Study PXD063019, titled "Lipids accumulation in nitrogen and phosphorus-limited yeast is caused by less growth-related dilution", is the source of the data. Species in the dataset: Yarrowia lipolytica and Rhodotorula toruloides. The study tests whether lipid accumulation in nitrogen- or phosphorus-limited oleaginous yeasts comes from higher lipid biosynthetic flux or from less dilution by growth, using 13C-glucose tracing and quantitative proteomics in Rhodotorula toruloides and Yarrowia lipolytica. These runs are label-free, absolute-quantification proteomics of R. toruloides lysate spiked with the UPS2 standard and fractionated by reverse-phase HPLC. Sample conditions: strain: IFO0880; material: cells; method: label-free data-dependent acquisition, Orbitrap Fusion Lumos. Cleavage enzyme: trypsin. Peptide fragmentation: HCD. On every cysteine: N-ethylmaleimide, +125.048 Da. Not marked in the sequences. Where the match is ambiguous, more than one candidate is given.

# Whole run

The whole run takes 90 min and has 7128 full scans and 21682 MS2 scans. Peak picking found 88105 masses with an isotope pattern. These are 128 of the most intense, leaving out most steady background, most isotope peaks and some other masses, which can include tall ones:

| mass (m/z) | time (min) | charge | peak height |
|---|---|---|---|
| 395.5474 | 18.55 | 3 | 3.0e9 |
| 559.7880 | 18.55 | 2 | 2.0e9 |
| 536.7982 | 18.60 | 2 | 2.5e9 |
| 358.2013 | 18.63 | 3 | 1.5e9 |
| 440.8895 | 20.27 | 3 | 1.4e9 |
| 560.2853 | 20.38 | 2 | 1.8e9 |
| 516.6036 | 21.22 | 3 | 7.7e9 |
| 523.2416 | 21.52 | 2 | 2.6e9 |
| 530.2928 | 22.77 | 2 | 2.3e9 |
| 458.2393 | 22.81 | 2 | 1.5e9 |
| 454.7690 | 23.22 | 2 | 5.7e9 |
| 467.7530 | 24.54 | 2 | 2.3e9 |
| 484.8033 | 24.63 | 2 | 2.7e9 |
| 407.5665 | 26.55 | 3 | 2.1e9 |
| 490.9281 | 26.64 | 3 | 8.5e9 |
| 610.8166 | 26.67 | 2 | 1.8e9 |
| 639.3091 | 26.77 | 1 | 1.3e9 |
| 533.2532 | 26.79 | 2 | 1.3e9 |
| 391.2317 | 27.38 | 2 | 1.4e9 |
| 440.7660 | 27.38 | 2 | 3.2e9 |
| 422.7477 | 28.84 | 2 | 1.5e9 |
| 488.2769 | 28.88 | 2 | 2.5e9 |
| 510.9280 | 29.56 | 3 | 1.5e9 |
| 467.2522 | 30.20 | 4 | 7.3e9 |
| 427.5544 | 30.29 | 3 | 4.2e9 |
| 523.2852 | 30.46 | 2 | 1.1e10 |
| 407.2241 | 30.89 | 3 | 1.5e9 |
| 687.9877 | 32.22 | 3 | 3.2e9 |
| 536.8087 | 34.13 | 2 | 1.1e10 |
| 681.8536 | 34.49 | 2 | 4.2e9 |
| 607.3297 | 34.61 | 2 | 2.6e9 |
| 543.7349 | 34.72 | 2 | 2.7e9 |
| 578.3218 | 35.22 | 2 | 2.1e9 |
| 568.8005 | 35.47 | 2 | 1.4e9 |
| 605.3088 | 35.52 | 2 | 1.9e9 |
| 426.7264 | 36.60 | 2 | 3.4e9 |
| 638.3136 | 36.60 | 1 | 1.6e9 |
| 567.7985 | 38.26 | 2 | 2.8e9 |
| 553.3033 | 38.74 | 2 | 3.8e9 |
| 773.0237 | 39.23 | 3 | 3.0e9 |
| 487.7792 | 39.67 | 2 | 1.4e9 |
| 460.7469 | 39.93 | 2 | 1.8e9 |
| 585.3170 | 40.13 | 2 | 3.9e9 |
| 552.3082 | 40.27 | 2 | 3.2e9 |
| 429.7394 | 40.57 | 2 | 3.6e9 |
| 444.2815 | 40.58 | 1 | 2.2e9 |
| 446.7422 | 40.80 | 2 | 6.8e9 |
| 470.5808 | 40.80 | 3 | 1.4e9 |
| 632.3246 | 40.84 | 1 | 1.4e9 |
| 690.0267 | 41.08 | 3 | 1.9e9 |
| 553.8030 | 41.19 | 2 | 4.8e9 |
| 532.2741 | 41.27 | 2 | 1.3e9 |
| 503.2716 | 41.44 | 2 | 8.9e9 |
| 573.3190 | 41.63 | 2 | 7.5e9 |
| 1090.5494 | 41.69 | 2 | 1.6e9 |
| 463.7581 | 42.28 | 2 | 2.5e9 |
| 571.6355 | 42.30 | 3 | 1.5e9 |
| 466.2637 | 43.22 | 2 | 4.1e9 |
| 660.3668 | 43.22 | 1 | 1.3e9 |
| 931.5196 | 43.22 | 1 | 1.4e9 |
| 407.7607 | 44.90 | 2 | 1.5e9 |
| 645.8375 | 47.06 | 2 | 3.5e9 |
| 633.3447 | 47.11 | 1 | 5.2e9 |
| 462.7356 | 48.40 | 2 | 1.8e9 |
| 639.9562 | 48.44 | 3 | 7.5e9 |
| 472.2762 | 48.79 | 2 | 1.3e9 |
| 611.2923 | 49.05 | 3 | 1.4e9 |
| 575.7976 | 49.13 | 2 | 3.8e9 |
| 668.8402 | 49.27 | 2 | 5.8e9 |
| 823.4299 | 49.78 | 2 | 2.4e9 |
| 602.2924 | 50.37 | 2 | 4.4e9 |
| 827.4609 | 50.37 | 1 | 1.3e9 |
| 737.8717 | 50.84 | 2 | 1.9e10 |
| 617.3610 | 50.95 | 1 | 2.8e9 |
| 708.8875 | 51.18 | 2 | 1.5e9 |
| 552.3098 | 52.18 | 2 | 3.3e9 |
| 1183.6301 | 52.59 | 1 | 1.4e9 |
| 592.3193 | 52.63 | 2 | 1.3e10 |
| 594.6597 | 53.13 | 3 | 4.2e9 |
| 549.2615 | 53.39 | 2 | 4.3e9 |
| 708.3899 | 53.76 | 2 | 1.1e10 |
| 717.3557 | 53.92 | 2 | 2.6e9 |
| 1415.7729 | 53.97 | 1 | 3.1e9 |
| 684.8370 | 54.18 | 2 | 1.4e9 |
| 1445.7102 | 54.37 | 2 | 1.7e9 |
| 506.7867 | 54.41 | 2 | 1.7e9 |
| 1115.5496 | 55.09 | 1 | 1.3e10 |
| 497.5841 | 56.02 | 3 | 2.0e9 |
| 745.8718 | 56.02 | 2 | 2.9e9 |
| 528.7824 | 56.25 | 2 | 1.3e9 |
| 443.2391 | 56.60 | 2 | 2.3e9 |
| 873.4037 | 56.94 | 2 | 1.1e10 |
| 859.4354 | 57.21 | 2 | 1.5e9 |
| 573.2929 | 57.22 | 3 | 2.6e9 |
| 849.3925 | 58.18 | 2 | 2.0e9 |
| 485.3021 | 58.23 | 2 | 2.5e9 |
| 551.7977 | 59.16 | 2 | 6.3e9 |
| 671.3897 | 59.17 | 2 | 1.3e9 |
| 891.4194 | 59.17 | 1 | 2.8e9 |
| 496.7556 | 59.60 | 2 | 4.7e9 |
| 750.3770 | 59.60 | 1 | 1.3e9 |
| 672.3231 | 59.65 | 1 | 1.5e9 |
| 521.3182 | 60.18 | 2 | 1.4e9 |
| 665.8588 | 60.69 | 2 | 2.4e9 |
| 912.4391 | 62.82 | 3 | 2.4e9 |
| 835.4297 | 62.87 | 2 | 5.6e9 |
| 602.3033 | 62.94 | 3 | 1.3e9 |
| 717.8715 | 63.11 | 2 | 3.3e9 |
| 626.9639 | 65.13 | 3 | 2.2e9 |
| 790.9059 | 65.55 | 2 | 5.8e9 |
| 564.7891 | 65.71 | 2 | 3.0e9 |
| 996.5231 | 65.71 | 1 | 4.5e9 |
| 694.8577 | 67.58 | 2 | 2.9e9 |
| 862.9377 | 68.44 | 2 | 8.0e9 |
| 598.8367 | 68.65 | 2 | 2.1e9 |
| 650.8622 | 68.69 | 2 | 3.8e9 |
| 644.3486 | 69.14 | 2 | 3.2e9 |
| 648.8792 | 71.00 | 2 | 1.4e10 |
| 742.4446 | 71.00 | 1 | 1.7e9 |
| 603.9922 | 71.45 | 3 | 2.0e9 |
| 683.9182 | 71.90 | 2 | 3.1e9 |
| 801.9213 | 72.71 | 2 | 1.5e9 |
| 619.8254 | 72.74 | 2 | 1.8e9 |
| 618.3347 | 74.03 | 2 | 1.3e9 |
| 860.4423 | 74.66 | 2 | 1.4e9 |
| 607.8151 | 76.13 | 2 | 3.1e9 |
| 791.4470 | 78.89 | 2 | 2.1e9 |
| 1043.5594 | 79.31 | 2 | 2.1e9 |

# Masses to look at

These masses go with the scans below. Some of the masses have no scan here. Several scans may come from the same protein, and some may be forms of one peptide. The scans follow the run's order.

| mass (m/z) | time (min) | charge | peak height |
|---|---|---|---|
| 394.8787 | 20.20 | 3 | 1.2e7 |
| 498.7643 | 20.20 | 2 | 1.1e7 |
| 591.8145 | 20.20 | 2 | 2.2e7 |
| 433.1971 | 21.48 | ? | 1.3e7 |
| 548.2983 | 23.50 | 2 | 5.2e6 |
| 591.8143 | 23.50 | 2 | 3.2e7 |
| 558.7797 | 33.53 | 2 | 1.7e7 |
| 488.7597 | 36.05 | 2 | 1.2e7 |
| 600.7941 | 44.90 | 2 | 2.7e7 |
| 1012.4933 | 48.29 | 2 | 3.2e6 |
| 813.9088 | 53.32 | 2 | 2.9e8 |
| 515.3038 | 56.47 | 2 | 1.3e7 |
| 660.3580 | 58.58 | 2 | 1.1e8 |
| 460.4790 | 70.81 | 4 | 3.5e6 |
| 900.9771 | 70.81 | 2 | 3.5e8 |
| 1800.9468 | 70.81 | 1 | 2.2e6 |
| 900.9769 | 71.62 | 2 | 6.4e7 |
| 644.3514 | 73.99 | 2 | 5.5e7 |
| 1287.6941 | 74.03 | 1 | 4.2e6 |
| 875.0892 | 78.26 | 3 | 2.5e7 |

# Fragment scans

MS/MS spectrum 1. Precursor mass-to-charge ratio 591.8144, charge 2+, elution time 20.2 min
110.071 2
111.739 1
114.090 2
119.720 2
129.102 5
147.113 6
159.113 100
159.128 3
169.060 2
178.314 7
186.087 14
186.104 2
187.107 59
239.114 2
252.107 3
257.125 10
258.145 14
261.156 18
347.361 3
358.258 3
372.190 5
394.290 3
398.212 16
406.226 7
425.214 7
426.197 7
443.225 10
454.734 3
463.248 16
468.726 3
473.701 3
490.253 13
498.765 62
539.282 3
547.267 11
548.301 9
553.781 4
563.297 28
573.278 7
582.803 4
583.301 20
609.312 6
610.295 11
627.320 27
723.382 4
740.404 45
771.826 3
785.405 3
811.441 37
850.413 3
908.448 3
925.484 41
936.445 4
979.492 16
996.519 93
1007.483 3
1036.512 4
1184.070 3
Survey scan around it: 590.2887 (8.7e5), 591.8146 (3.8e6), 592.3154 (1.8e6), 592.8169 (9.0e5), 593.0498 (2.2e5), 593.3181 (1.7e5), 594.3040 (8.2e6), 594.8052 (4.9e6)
Sequence: SVANALQTHNK, 0.99
Source protein: Ribosomal protein (AAT19DRAFT_14200, A0A2T0AAZ1)
Peak identities:
ion	m/z
imm. H	110.071
y1-18	129.102
y1	147.113
a2	159.113
internal AN	186.087
b2	187.107
internal TH	239.114
internal HN	252.107
internal ANA	257.125
b3	258.145
y2	261.156
b4	372.190
y3	398.212
y7(2+)	406.226
b5-18	425.214
b5-17	426.197
b5	443.225
y8-17(2+)	454.734
y8(2+)	463.248
y9-17(2+)	490.253
y9(2+)	498.765
b6-17	539.282
y10(2+)	548.301
p-18(2+)	582.803
p-17(2+)	583.301
y5-18	609.312
y5-17	610.295
y5	627.320
y6-17	723.382
y6	740.404
b8	785.405
y7	811.441
y8-17	908.448
y8	925.484
y9-17	979.492
y9	996.519
b10	1036.512

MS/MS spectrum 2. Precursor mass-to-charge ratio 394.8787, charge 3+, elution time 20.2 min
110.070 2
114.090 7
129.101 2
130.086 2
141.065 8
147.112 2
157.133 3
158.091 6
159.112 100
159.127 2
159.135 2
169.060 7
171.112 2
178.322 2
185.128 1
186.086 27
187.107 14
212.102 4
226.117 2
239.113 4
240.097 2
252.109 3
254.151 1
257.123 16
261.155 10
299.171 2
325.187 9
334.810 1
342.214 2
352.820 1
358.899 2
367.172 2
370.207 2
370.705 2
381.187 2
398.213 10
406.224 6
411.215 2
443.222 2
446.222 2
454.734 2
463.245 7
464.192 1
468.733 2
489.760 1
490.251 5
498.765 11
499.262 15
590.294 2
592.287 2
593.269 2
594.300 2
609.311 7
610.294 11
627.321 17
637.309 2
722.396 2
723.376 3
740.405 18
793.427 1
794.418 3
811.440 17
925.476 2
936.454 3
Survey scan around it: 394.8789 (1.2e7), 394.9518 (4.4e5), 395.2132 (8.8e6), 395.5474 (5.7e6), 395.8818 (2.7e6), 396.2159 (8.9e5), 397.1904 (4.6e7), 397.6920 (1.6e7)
The same neutral mass as scan 1, in a different charge state and at about the same time. Shared peaks include that scan's y3, y5, y6, y7, y7(2+), y8, y8(2+) and y9(2+).
Sequence: SVANALQTHNK, 0.99
Source protein: Ribosomal protein (AAT19DRAFT_14200, A0A2T0AAZ1)
Peak identities:
ion	m/z
imm. H	110.070
y1-18	129.101
y1-17	130.086
y1	147.112
internal AL-28	157.133
internal AN-28	158.091
a2	159.112
internal VA	171.112
internal AL	185.128
internal AN	186.086
b2	187.107
internal TH	239.113
internal HN	252.109
internal ANA	257.123
y2	261.155
internal NAL	299.171
internal QTH	367.172
internal ANAL	370.207
y6(2+)	370.705
y3-17	381.187
y3	398.213
y7(2+)	406.224
b5	443.222
y8-17(2+)	454.734
y8(2+)	463.245
y9-18(2+)	489.760
y9-17(2+)	490.251
y9(2+)	498.765
y4	499.262
y5-18	609.311
y5-17	610.294
y5	627.321
y6-18	722.396
y6-17	723.376
y6	740.405
y7-18	793.427
y7-17	794.418
y7	811.440
y8	925.476

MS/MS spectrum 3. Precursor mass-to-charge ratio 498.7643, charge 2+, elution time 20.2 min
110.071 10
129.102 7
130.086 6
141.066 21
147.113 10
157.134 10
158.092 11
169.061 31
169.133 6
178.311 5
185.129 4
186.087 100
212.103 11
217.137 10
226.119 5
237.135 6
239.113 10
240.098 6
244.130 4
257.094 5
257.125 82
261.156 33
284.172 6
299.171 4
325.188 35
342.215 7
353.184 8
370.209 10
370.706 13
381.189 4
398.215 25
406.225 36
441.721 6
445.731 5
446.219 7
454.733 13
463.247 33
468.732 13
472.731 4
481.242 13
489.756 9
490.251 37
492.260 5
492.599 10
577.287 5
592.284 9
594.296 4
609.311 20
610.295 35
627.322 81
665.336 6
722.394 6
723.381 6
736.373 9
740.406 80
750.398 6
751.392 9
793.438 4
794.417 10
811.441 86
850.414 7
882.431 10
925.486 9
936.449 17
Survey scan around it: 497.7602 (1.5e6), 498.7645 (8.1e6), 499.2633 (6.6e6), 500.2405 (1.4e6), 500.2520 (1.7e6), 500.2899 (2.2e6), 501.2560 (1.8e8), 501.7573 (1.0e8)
Compared with scan 1, the neutral mass is about 186.10 Da lighter. The two peak together, so the shorter may have broken off the longer in the ion source. The peaks in common include that scan's y2, y3, y5, y6, y7, y7(2+), y8 and y8(2+). Shifted by that mass: scan 1's b4 to 186.087 (b2 here), b5 to 257.125 (b3 here), b10 to 850.414 (b8 here).
Sequence: ANALQTHNK, 0.99
Source protein: Ribosomal protein (AAT19DRAFT_14200, A0A2T0AAZ1)
Peak identities:
ion	m/z
imm. H	110.071
y1-18	129.102
y1-17	130.086
y1	147.113
internal AL-28	157.134
a2	158.092
b2-17	169.061
internal AL	185.129
b2	186.087
b3-18	239.113
b3-17	240.098
y2-17	244.130
b3	257.125
y2	261.156
internal NAL	299.171
a4	342.215
b4-17	353.184
b4	370.209
y6(2+)	370.706
y3-17	381.189
y3	398.215
y7(2+)	406.225
y8-17(2+)	454.733
y8(2+)	463.247
b5-17	481.242
p-18(2+)	489.756
p-17(2+)	490.251
y5-18	609.311
y5-17	610.295
y5	627.322
y6-18	722.394
y6-17	723.381
b7	736.373
y6	740.406
y7-18	793.438
y7-17	794.417
y7	811.441
b8	850.414
y8	925.486

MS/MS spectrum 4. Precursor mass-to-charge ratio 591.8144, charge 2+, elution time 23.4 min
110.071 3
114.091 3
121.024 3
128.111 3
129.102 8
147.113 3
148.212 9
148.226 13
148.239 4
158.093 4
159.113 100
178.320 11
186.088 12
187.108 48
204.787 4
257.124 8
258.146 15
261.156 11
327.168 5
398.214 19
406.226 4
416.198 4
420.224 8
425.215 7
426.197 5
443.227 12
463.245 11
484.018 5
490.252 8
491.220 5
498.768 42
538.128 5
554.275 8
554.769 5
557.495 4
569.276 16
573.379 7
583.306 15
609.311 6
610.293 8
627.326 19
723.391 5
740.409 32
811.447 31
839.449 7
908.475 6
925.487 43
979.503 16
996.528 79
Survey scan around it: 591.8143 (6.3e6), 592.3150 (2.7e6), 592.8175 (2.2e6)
Same precursor as scan 1, but 3 min later. Shared peaks include that scan's y5, y6, y7, y7(2+), y8, y8(2+), y9 and y9(2+).
Sequence: SVANALQTHNK, 0.99
Source protein: Ribosomal protein (AAT19DRAFT_14200, A0A2T0AAZ1)
Peak identities:
ion	m/z
imm. H	110.071
y1-18	129.102
y1	147.113
internal AN-28	158.093
a2	159.113
internal AN	186.088
b2	187.108
internal ANA	257.124
b3	258.146
y2	261.156
y3	398.214
y7(2+)	406.226
b5-18	425.215
b5-17	426.197
b5	443.227
y8(2+)	463.245
y9-17(2+)	490.252
y9(2+)	498.768
p-17(2+)	583.306
y5-18	609.311
y5-17	610.293
y5	627.326
y6-17	723.391
y6	740.409
y7	811.447
y8	925.487
y9-17	979.503
y9	996.528

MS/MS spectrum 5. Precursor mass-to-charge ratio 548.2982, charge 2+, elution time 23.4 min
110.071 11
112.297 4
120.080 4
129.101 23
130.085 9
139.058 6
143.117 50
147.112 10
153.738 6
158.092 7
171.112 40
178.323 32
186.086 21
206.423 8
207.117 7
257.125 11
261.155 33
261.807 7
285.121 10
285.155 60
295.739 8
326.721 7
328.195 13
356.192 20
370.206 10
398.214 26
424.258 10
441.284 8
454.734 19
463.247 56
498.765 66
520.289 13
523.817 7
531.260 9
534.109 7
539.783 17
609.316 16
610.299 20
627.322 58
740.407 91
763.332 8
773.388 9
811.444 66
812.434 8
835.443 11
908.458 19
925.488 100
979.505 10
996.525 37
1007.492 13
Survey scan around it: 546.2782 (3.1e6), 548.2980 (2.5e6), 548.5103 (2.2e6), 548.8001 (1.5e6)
Relative to scan 1, the neutral mass is about 87.03 Da lighter. The peaks in common include that scan's y3, y5, y6, y7, y8, y8(2+), y9 and y9(2+). Moved by the same mass: scan 1's b3 to 171.112 (b2 here), b4 to 285.155 (b3 here), b5 to 356.192 (b4 here).
Sequence: VANALQTHNK, 0.99
Source protein: Ribosomal protein (AAT19DRAFT_14200, A0A2T0AAZ1)
Peak identities:
ion	m/z
imm. H	110.071
y1-18	129.101
y1-17	130.085
a2	143.117
y1	147.112
internal AN-28	158.092
b2	171.112
internal AN	186.086
internal ANA	257.125
y2	261.155
b3	285.155
a4	328.195
b4	356.192
internal ANAL	370.206
y3	398.214
y8-17(2+)	454.734
y8(2+)	463.247
y9(2+)	498.765
p-17(2+)	539.783
y5-18	609.316
y5-17	610.299
y5	627.322
y6	740.407
y7	811.444
b8	835.443
y8-17	908.458
y8	925.488
y9-17	979.505
y9	996.525

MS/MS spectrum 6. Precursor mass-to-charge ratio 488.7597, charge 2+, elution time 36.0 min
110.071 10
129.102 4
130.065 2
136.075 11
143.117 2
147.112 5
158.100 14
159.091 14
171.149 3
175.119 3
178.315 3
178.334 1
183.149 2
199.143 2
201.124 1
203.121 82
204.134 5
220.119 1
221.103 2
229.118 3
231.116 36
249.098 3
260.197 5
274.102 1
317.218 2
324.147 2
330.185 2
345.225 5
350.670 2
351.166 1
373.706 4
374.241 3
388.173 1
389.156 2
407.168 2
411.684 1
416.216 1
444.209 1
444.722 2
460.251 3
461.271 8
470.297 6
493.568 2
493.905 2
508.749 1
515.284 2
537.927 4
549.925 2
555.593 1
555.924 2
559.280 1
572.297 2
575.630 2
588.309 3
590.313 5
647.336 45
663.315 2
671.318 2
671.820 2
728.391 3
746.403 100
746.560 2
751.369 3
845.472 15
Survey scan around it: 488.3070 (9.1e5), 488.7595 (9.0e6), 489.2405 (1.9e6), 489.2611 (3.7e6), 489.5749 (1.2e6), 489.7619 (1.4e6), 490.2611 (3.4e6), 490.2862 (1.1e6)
Sequence: MVVGESGLGK, 0.99
Source protein: BY PROTMAP: gi|472586028|gb|EMS23570.1| septin AspB [Rhodosporidium toruloides NP11] gi|647395569|emb|CDR37087.1| RHTO0S02e10594g1_1 [Rhodosporidium toruloides] (FGENESH: predicted gene_1.117, A0A0K3CAT7)
Peak identities:
ion	m/z
y1-18	129.102
y1	147.112
internal VV-28	171.149
internal VV	199.143
a2	203.121
y2	204.134
b2	231.116
internal GES	274.102
y3	317.218
b3	330.185
y8(2+)	373.706
y4	374.241
y5	461.271
y6	590.313
y7	647.336
y8-18	728.391
y8	746.403
y9	845.472

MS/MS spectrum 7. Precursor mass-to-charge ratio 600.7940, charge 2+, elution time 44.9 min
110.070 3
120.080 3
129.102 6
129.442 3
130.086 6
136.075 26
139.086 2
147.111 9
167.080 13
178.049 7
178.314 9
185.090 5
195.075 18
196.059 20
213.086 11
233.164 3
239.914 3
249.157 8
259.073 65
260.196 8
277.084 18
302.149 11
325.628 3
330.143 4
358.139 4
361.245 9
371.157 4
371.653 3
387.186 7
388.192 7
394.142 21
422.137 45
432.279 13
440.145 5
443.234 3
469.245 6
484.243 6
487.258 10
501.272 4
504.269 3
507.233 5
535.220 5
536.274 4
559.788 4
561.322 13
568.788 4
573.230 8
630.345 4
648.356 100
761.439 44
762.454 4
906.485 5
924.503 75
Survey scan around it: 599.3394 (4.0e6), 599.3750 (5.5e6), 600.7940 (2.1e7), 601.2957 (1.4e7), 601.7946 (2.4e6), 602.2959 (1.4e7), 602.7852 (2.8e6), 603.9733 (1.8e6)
Sequence: EM(ox)YLSEATLK, 0.99
Source protein: Protein mago nashi (FGENESH: predicted gene_7.502, A0A0K3CM30)
Peak identities:
ion	m/z
y1-18	129.102
y1-17	130.086
imm. Y	136.075
y1	147.111
b2-64	213.086
b2-18	259.073
y2	260.196
b2	277.084
y3	361.245
b3-18	422.137
y4	432.279
b3	440.145
y9-64(2+)	504.269
b4-18	535.220
y9(2+)	536.274
y5	561.322
y6-18	630.345
y6	648.356
y7	761.439
y8-18	906.485
y8	924.503

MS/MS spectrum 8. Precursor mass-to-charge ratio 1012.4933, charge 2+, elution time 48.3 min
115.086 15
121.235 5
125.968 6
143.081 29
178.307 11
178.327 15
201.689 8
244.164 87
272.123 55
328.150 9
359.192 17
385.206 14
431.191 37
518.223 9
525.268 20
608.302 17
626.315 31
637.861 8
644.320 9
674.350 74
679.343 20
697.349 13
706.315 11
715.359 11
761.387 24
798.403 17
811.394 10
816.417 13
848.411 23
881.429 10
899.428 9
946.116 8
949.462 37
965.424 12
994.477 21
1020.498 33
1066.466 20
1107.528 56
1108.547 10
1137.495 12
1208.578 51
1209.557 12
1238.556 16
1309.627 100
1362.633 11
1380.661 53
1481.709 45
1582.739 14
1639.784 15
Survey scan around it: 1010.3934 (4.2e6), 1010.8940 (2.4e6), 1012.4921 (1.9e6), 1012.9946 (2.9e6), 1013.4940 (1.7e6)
Sequence: AAELGTTATTSATSSPAFDPK, 0.99
Source protein: Uridylate kinase (FGENESH: predicted gene_3.385, A0A0K3CB05)
Peak identities:
ion	m/z
a2	115.086
b2	143.081
y2	244.164
b3	272.123
y3	359.192
b4	385.206
internal PAFD	431.191
b6-18	525.268
b7-18	626.315
b7	644.320
y6	674.350
b8-18	697.349
b8	715.359
y7	761.387
b9-18	798.403
y17-18(2+)	811.394
b9	816.417
y8	848.411
y9	949.462
y10	1020.498
y11	1107.528
y12	1208.578
y13	1309.627
y14-18	1362.633
y14	1380.661
y15	1481.709
y16	1582.739
y17	1639.784

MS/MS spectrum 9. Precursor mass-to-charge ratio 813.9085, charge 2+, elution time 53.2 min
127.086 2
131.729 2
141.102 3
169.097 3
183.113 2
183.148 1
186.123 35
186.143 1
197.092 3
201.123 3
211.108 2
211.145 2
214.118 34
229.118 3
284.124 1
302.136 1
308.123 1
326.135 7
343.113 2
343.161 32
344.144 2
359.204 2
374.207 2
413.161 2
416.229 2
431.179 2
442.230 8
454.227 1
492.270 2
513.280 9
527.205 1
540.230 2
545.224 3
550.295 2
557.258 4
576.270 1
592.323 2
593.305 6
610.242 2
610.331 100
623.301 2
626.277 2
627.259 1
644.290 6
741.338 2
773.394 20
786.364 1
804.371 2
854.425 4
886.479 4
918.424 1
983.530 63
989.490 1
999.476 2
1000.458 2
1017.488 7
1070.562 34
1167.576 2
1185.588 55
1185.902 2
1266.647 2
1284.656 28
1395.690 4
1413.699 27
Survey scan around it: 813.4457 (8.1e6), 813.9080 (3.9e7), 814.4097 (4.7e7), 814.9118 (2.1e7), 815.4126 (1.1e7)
Sequence: NVEVDSPIYPPGPSR, 0.99
Source protein: BY PROTMAP: gi|472587002|gb|EMS24501.1| TPR domain containing protein [Rhodosporidium toruloides NP11] gi|647394813|emb|CDR36047.1| RHTO0S01e13014g1_1 [Rhodosporidium toruloides] (FGENESH: predicted gene_2.328, A0A0K3C8W1)
Peak identities:
ion	m/z
internal PI-28	183.148
a2	186.123
b2-17	197.092
internal VE-28	201.123
internal VE-18	211.108
internal PI	211.145
b2	214.118
internal VE	229.118
internal VDS-18	284.124
internal VDS	302.136
b3-17	326.135
b3	343.161
internal EVD	344.144
y3	359.204
internal PIY	374.207
y4	416.229
internal EVDS	431.179
b4	442.230
y9(2+)	492.270
y5	513.280
b5-17	540.230
b5	557.258
y6-18	592.323
y6	610.331
b6-18	626.277
b6-17	627.259
b6	644.290
b7	741.338
y7	773.394
b8	854.425
y8	886.479
y9	983.530
a9	989.490
b9-18	999.476
b9-17	1000.458
b9	1017.488
y10	1070.562
y11-18	1167.576
y11	1185.588
y12-18	1266.647
y12	1284.656
y13-18	1395.690
y13	1413.699

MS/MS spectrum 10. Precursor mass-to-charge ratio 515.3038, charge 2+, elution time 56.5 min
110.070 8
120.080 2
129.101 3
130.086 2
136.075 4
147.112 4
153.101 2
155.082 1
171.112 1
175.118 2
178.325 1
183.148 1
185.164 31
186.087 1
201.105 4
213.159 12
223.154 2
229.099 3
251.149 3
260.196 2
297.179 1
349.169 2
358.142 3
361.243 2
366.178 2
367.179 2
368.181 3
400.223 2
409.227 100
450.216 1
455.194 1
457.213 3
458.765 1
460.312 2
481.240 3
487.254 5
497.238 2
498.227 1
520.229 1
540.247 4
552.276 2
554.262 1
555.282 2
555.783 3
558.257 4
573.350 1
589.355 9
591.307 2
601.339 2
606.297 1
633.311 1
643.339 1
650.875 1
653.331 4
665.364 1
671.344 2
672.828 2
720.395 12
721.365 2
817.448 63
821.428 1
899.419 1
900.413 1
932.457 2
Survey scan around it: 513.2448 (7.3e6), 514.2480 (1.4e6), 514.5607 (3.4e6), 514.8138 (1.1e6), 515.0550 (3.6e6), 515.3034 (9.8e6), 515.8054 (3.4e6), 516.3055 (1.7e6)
Sequence: IVPMEVTIK, 0.99
Source protein: Uridylate kinase (FGENESH: predicted gene_3.385, A0A0K3CB05)
Peak identities:
ion	m/z
y1-18	129.101
y1-17	130.086
y1	147.112
a2	185.164
internal PM-28	201.105
b2	213.159
internal PM	229.099
y2	260.196
internal PME	358.142
y3	361.243
y7-18(2+)	400.223
y7(2+)	409.227
internal VPME	457.213
y8(2+)	458.765
y4	460.312
internal PMEVT	558.257
y5	589.355
internal PMEVTI	671.344
y6	720.395
y7	817.448

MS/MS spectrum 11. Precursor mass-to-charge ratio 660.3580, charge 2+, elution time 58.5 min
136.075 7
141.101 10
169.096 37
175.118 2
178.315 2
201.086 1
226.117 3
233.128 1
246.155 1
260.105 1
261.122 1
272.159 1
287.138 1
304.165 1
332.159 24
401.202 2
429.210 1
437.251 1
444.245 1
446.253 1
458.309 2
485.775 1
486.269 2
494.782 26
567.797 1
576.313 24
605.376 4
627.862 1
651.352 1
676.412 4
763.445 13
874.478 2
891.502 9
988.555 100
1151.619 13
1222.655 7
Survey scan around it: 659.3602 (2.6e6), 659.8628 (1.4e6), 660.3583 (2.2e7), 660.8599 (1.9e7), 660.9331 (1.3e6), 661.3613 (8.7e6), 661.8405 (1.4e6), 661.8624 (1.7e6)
Sequence: PAYPQSAFLVAR, 0.99
Source protein: Proteophosphoglycan ppg4 (FGENESH: predicted gene_6.49, A0A0K3CJA1)
Peak identities:
ion	m/z
imm. Y	136.075
a2	141.101
b2	169.096
y1	175.118
internal PQ	226.117
internal YP-28	233.128
y2	246.155
internal YP	261.122
a3	304.165
b3	332.159
b4	429.210
y8-18(2+)	437.251
y8(2+)	446.253
y4	458.309
y9-18(2+)	485.775
y9-17(2+)	486.269
y9(2+)	494.782
y10-17(2+)	567.797
y10(2+)	576.313
y5	605.376
p-18(2+)	651.352
y6	676.412
y7	763.445
y8-17	874.478
y8	891.502
y9	988.555
y10	1151.619
y11	1222.655

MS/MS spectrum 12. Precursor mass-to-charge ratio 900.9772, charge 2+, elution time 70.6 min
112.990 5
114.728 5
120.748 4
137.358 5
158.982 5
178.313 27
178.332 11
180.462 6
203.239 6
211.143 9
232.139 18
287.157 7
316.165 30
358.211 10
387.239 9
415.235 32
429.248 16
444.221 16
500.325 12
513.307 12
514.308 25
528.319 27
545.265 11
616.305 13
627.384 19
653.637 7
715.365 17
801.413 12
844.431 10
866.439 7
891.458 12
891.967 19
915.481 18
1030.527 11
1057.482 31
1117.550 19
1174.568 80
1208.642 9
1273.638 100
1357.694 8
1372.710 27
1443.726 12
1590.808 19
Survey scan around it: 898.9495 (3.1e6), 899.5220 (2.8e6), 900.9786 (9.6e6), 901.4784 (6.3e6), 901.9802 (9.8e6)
Sequence: IPFAVVGSDTVVATPDGR, 0.99
Source protein: BY PROTMAP: gi|472586028|gb|EMS23570.1| septin AspB [Rhodosporidium toruloides NP11] gi|647395569|emb|CDR37087.1| RHTO0S02e10594g1_1 [Rhodosporidium toruloides] (FGENESH: predicted gene_1.117, A0A0K3CAT7)
Peak identities:
ion	m/z
b2	211.143
y2	232.139
internal PFA	316.165
b3	358.211
internal PFAV	415.235
b4	429.248
y4	444.221
b5	528.319
y5	545.265
y6	616.305
b6	627.384
y7	715.365
y17(2+)	844.431
p-18(2+)	891.967
y9	915.481
y10	1030.527
y11	1117.550
y12	1174.568
y13	1273.638
y14	1372.710
y15	1443.726
y16	1590.808

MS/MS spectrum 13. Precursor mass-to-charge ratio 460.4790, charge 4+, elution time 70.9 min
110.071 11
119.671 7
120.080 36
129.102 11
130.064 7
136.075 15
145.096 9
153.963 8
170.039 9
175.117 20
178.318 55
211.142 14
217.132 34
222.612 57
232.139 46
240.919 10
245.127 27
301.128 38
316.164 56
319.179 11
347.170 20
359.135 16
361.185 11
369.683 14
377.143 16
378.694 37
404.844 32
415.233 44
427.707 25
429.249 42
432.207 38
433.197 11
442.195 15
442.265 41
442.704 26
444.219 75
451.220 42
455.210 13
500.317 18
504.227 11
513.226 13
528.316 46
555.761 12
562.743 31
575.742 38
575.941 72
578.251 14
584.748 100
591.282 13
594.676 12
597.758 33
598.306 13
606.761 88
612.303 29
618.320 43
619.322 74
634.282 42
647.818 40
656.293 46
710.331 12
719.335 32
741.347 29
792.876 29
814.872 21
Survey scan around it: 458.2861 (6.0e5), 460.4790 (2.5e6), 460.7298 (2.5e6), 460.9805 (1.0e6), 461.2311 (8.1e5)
Compared with scan 12, the neutral mass is about 37.95 Da heavier. Recurring here: that scan's b2, b4, b5, y2 and y4.
Sequence: IPFAVVGSDTVVATPDGR with a calcium ion in place of two protons (+37.947 Da); the site is not settled, 0.90
Source protein: BY PROTMAP: gi|472586028|gb|EMS23570.1| septin AspB [Rhodosporidium toruloides NP11] gi|647395569|emb|CDR37087.1| RHTO0S02e10594g1_1 [Rhodosporidium toruloides] (FGENESH: predicted gene_1.117, A0A0K3CAT7)
Peak identities:
ion	m/z
imm. F	120.080
y1	175.117
b2	211.142
y4(2+)	222.612
y2	232.139
internal PFA	316.164
y3	347.170
internal PFAV	415.233
b4	429.249
y17(4+)	432.207
y4	444.219
a5	500.317
b5	528.316
y11(2+)	578.251
y12-18(2+)	597.758
y12(2+)	606.761
y13(2+)	656.293
y15(2+)	741.347
y16(2+)	814.872

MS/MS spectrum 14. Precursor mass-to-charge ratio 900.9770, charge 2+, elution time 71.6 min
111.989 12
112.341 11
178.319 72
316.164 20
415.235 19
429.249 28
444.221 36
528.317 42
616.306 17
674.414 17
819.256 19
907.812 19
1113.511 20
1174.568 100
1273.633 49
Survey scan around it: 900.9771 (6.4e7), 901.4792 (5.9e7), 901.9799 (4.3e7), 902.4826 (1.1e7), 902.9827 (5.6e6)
The same precursor as scan 12. The peaks in common include scan 12's b4, b5, y4, y6, y12 and y13.
Sequence: IPFAVVGSDTVVATPDGR, 0.90
Source protein: BY PROTMAP: gi|472586028|gb|EMS23570.1| septin AspB [Rhodosporidium toruloides NP11] gi|647395569|emb|CDR37087.1| RHTO0S02e10594g1_1 [Rhodosporidium toruloides] (FGENESH: predicted gene_1.117, A0A0K3CAT7)
Peak identities:
ion	m/z
internal PFA	316.164
internal PFAV	415.235
b4	429.249
y4	444.221
b5	528.317
y6	616.306
y12	1174.568
y13	1273.633

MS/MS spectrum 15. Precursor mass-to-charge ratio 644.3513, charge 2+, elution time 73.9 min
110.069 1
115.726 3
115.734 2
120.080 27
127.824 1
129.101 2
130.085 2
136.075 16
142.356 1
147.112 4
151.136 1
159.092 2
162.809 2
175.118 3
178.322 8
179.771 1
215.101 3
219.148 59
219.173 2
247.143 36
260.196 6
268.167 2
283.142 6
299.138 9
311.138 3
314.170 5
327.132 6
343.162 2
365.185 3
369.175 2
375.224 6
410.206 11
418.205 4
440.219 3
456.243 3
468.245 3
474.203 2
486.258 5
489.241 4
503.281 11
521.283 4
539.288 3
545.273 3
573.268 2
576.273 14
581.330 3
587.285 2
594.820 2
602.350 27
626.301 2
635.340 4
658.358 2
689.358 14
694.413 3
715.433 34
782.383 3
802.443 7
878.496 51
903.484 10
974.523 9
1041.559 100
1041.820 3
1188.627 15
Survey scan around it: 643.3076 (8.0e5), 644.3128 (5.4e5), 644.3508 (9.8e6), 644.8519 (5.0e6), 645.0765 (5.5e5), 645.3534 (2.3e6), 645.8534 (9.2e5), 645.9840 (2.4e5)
Sequence: VFYYLVQDLK, 0.99
Source protein: Protein mago nashi (FGENESH: predicted gene_7.502, A0A0K3CM30)
Peak identities:
ion	m/z
imm. F	120.080
y1-18	129.101
y1-17	130.085
imm. Y	136.075
y1	147.112
a2	219.148
b2	247.143
y2	260.196
internal FY-28	283.142
internal YY-28	299.138
internal FY	311.138
internal YY	327.132
internal VQD	343.162
y3	375.224
b3	410.206
internal YYL	440.219
internal LVQD	456.243
internal FYY	474.203
y4-17	486.258
y4	503.281
y8(2+)	521.283
internal YYLV	539.288
a4	545.273
b4	573.268
internal FYYL	587.285
y9(2+)	594.820
y5	602.350
p-18(2+)	635.340
y6	715.433
y7	878.496
y8	1041.559
y9	1188.627

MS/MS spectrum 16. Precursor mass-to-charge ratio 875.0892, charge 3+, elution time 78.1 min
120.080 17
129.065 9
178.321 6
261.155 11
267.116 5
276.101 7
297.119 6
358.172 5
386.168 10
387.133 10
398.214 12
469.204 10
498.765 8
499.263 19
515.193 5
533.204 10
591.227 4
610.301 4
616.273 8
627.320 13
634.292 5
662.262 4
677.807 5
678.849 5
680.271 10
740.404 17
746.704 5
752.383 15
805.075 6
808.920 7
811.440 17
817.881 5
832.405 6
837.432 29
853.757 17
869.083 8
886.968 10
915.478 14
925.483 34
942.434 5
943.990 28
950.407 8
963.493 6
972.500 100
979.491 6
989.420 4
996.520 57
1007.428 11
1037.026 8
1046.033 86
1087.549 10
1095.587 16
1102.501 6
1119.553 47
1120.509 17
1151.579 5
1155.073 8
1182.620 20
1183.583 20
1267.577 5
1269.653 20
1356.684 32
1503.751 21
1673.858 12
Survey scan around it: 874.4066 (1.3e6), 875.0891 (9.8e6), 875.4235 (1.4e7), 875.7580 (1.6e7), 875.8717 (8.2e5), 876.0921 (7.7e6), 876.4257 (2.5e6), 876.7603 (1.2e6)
Relative to scan 2, this peptide measures about 1440.63 Da heavier. The peaks in common include scan 2's y2, y3, y4, y5, y6, y7, y8 and y9(2+). Moved by the same mass, divided by the ion's charge: scan 2's y8(2+) to 1183.583 (y24(2+) here).
Sequence: GAEGAM(ox)FGGGVGLFSSSVANALQTHNK, 0.99
Source protein: Ribosomal protein (AAT19DRAFT_14200, A0A2T0AAZ1)
Peak identities:
ion	m/z
imm. F	120.080
b2	129.065
y2	261.155
internal GAM(ox)	276.101
b4-18	297.119
a5	358.172
b5	386.168
y3	398.214
b6-64	469.204
y9(2+)	498.765
y4	499.263
b6-18	515.193
b6	533.204
b7-64	616.273
y5	627.320
b7-18	662.262
y13(2+)	678.849
b7	680.271
y6	740.404
y14(2+)	752.383
y15(2+)	808.920
y7	811.440
y25(3+)	832.405
y16(2+)	837.432
p-64(3+)	853.757
p-18(3+)	869.083
y17(2+)	886.968
y18(2+)	915.478
y8	925.483
y19(2+)	943.990
b11	950.407
y20-18(2+)	963.493
y20(2+)	972.500
y9-17	979.491
b12-18	989.420
y9	996.520
b12	1007.428
y21-18(2+)	1037.026
y21(2+)	1046.033
y22-64(2+)	1087.549
y10	1095.587
b13-18	1102.501
y22(2+)	1119.553
b13	1120.509
y24-64(2+)	1151.579
y23(2+)	1155.073
y11	1182.620
y24(2+)	1183.583
b14	1267.577
y12	1269.653
y13	1356.684
y14	1503.751
y16	1673.858

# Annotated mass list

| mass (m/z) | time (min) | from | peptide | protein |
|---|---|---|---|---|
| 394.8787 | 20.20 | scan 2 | SVANALQTHNK | Ribosomal protein (A0A2T0AAZ1) |
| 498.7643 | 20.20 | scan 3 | ANALQTHNK | Ribosomal protein (A0A2T0AAZ1) |
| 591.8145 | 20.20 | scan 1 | SVANALQTHNK | Ribosomal protein (A0A2T0AAZ1) |
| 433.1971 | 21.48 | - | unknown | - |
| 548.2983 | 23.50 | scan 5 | VANALQTHNK | Ribosomal protein (A0A2T0AAZ1) |
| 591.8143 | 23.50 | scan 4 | SVANALQTHNK | Ribosomal protein (A0A2T0AAZ1) |
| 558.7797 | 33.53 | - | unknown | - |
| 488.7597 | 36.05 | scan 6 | MVVGESGLGK | BY PROTMAP: gi|472586028|gb|EMS23570.1| septin AspB [Rhodosporidium toruloides NP11] gi|647395569|emb|CDR37087.1| RHTO0S02e10594g1_1 [Rhodosporidium toruloides] (A0A0K3CAT7) |
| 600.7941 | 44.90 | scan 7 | EM(ox)YLSEATLK | Protein mago nashi (A0A0K3CM30) |
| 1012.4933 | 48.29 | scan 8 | AAELGTTATTSATSSPAFDPK | Uridylate kinase (A0A0K3CB05) |
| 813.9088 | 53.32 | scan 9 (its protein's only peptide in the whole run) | NVEVDSPIYPPGPSR | BY PROTMAP: gi|472587002|gb|EMS24501.1| TPR domain containing protein [Rhodosporidium toruloides NP11] gi|647394813|emb|CDR36047.1| RHTO0S01e13014g1_1 [Rhodosporidium toruloides] (A0A0K3C8W1) (rests on one peptide) |
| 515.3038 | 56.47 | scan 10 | IVPMEVTIK | Uridylate kinase (A0A0K3CB05) |
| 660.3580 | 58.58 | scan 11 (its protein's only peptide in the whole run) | PAYPQSAFLVAR | Proteophosphoglycan ppg4 (A0A0K3CJA1) (rests on one peptide) |
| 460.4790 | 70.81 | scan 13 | IPFAVVGSDTVVATPDGR, carrying a calcium ion in place of two protons (+37.947 Da) at an undetermined site | BY PROTMAP: gi|472586028|gb|EMS23570.1| septin AspB [Rhodosporidium toruloides NP11] gi|647395569|emb|CDR37087.1| RHTO0S02e10594g1_1 [Rhodosporidium toruloides] (A0A0K3CAT7) |
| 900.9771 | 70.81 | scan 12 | IPFAVVGSDTVVATPDGR | BY PROTMAP: gi|472586028|gb|EMS23570.1| septin AspB [Rhodosporidium toruloides NP11] gi|647395569|emb|CDR37087.1| RHTO0S02e10594g1_1 [Rhodosporidium toruloides] (A0A0K3CAT7) |
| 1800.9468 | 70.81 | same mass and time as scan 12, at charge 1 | IPFAVVGSDTVVATPDGR | BY PROTMAP: gi|472586028|gb|EMS23570.1| septin AspB [Rhodosporidium toruloides NP11] gi|647395569|emb|CDR37087.1| RHTO0S02e10594g1_1 [Rhodosporidium toruloides] (A0A0K3CAT7) |
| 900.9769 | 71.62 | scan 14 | IPFAVVGSDTVVATPDGR | BY PROTMAP: gi|472586028|gb|EMS23570.1| septin AspB [Rhodosporidium toruloides NP11] gi|647395569|emb|CDR37087.1| RHTO0S02e10594g1_1 [Rhodosporidium toruloides] (A0A0K3CAT7) |
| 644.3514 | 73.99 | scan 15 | VFYYLVQDLK | Protein mago nashi (A0A0K3CM30) |
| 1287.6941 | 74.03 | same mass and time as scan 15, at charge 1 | VFYYLVQDLK | Protein mago nashi (A0A0K3CM30) |
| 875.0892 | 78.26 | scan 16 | GAEGAM(ox)FGGGVGLFSSSVANALQTHNK | Ribosomal protein (A0A2T0AAZ1) |

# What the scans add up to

- Scans 1, 2, 3, 4, 5 and 16: 4 peptides of Ribosomal protein (AAT19DRAFT_14200, A0A2T0AAZ1). These scans cover residues 43-69 of its 533 residues.
- Scans 6, 12, 13 and 14: 2 peptides of BY PROTMAP: gi|472586028|gb|EMS23570.1| septin AspB [Rhodosporidium toruloides NP11] gi|647395569|emb|CDR37087.1| RHTO0S02e10594g1_1 [Rhodosporidium toruloides] (FGENESH: predicted gene_1.117, A0A0K3CAT7). These scans cover residues 51-60 and 244-261 of its 422 residues.
- Scans 7 and 15: 2 peptides of Protein mago nashi (FGENESH: predicted gene_7.502, A0A0K3CM30). These scans cover residues 49-58 and 121-130 of its 147 residues.
- Scans 8 and 10: 2 peptides of Uridylate kinase (FGENESH: predicted gene_3.385, A0A0K3CB05). These scans cover residues 5-25 and 86-94 of its 234 residues.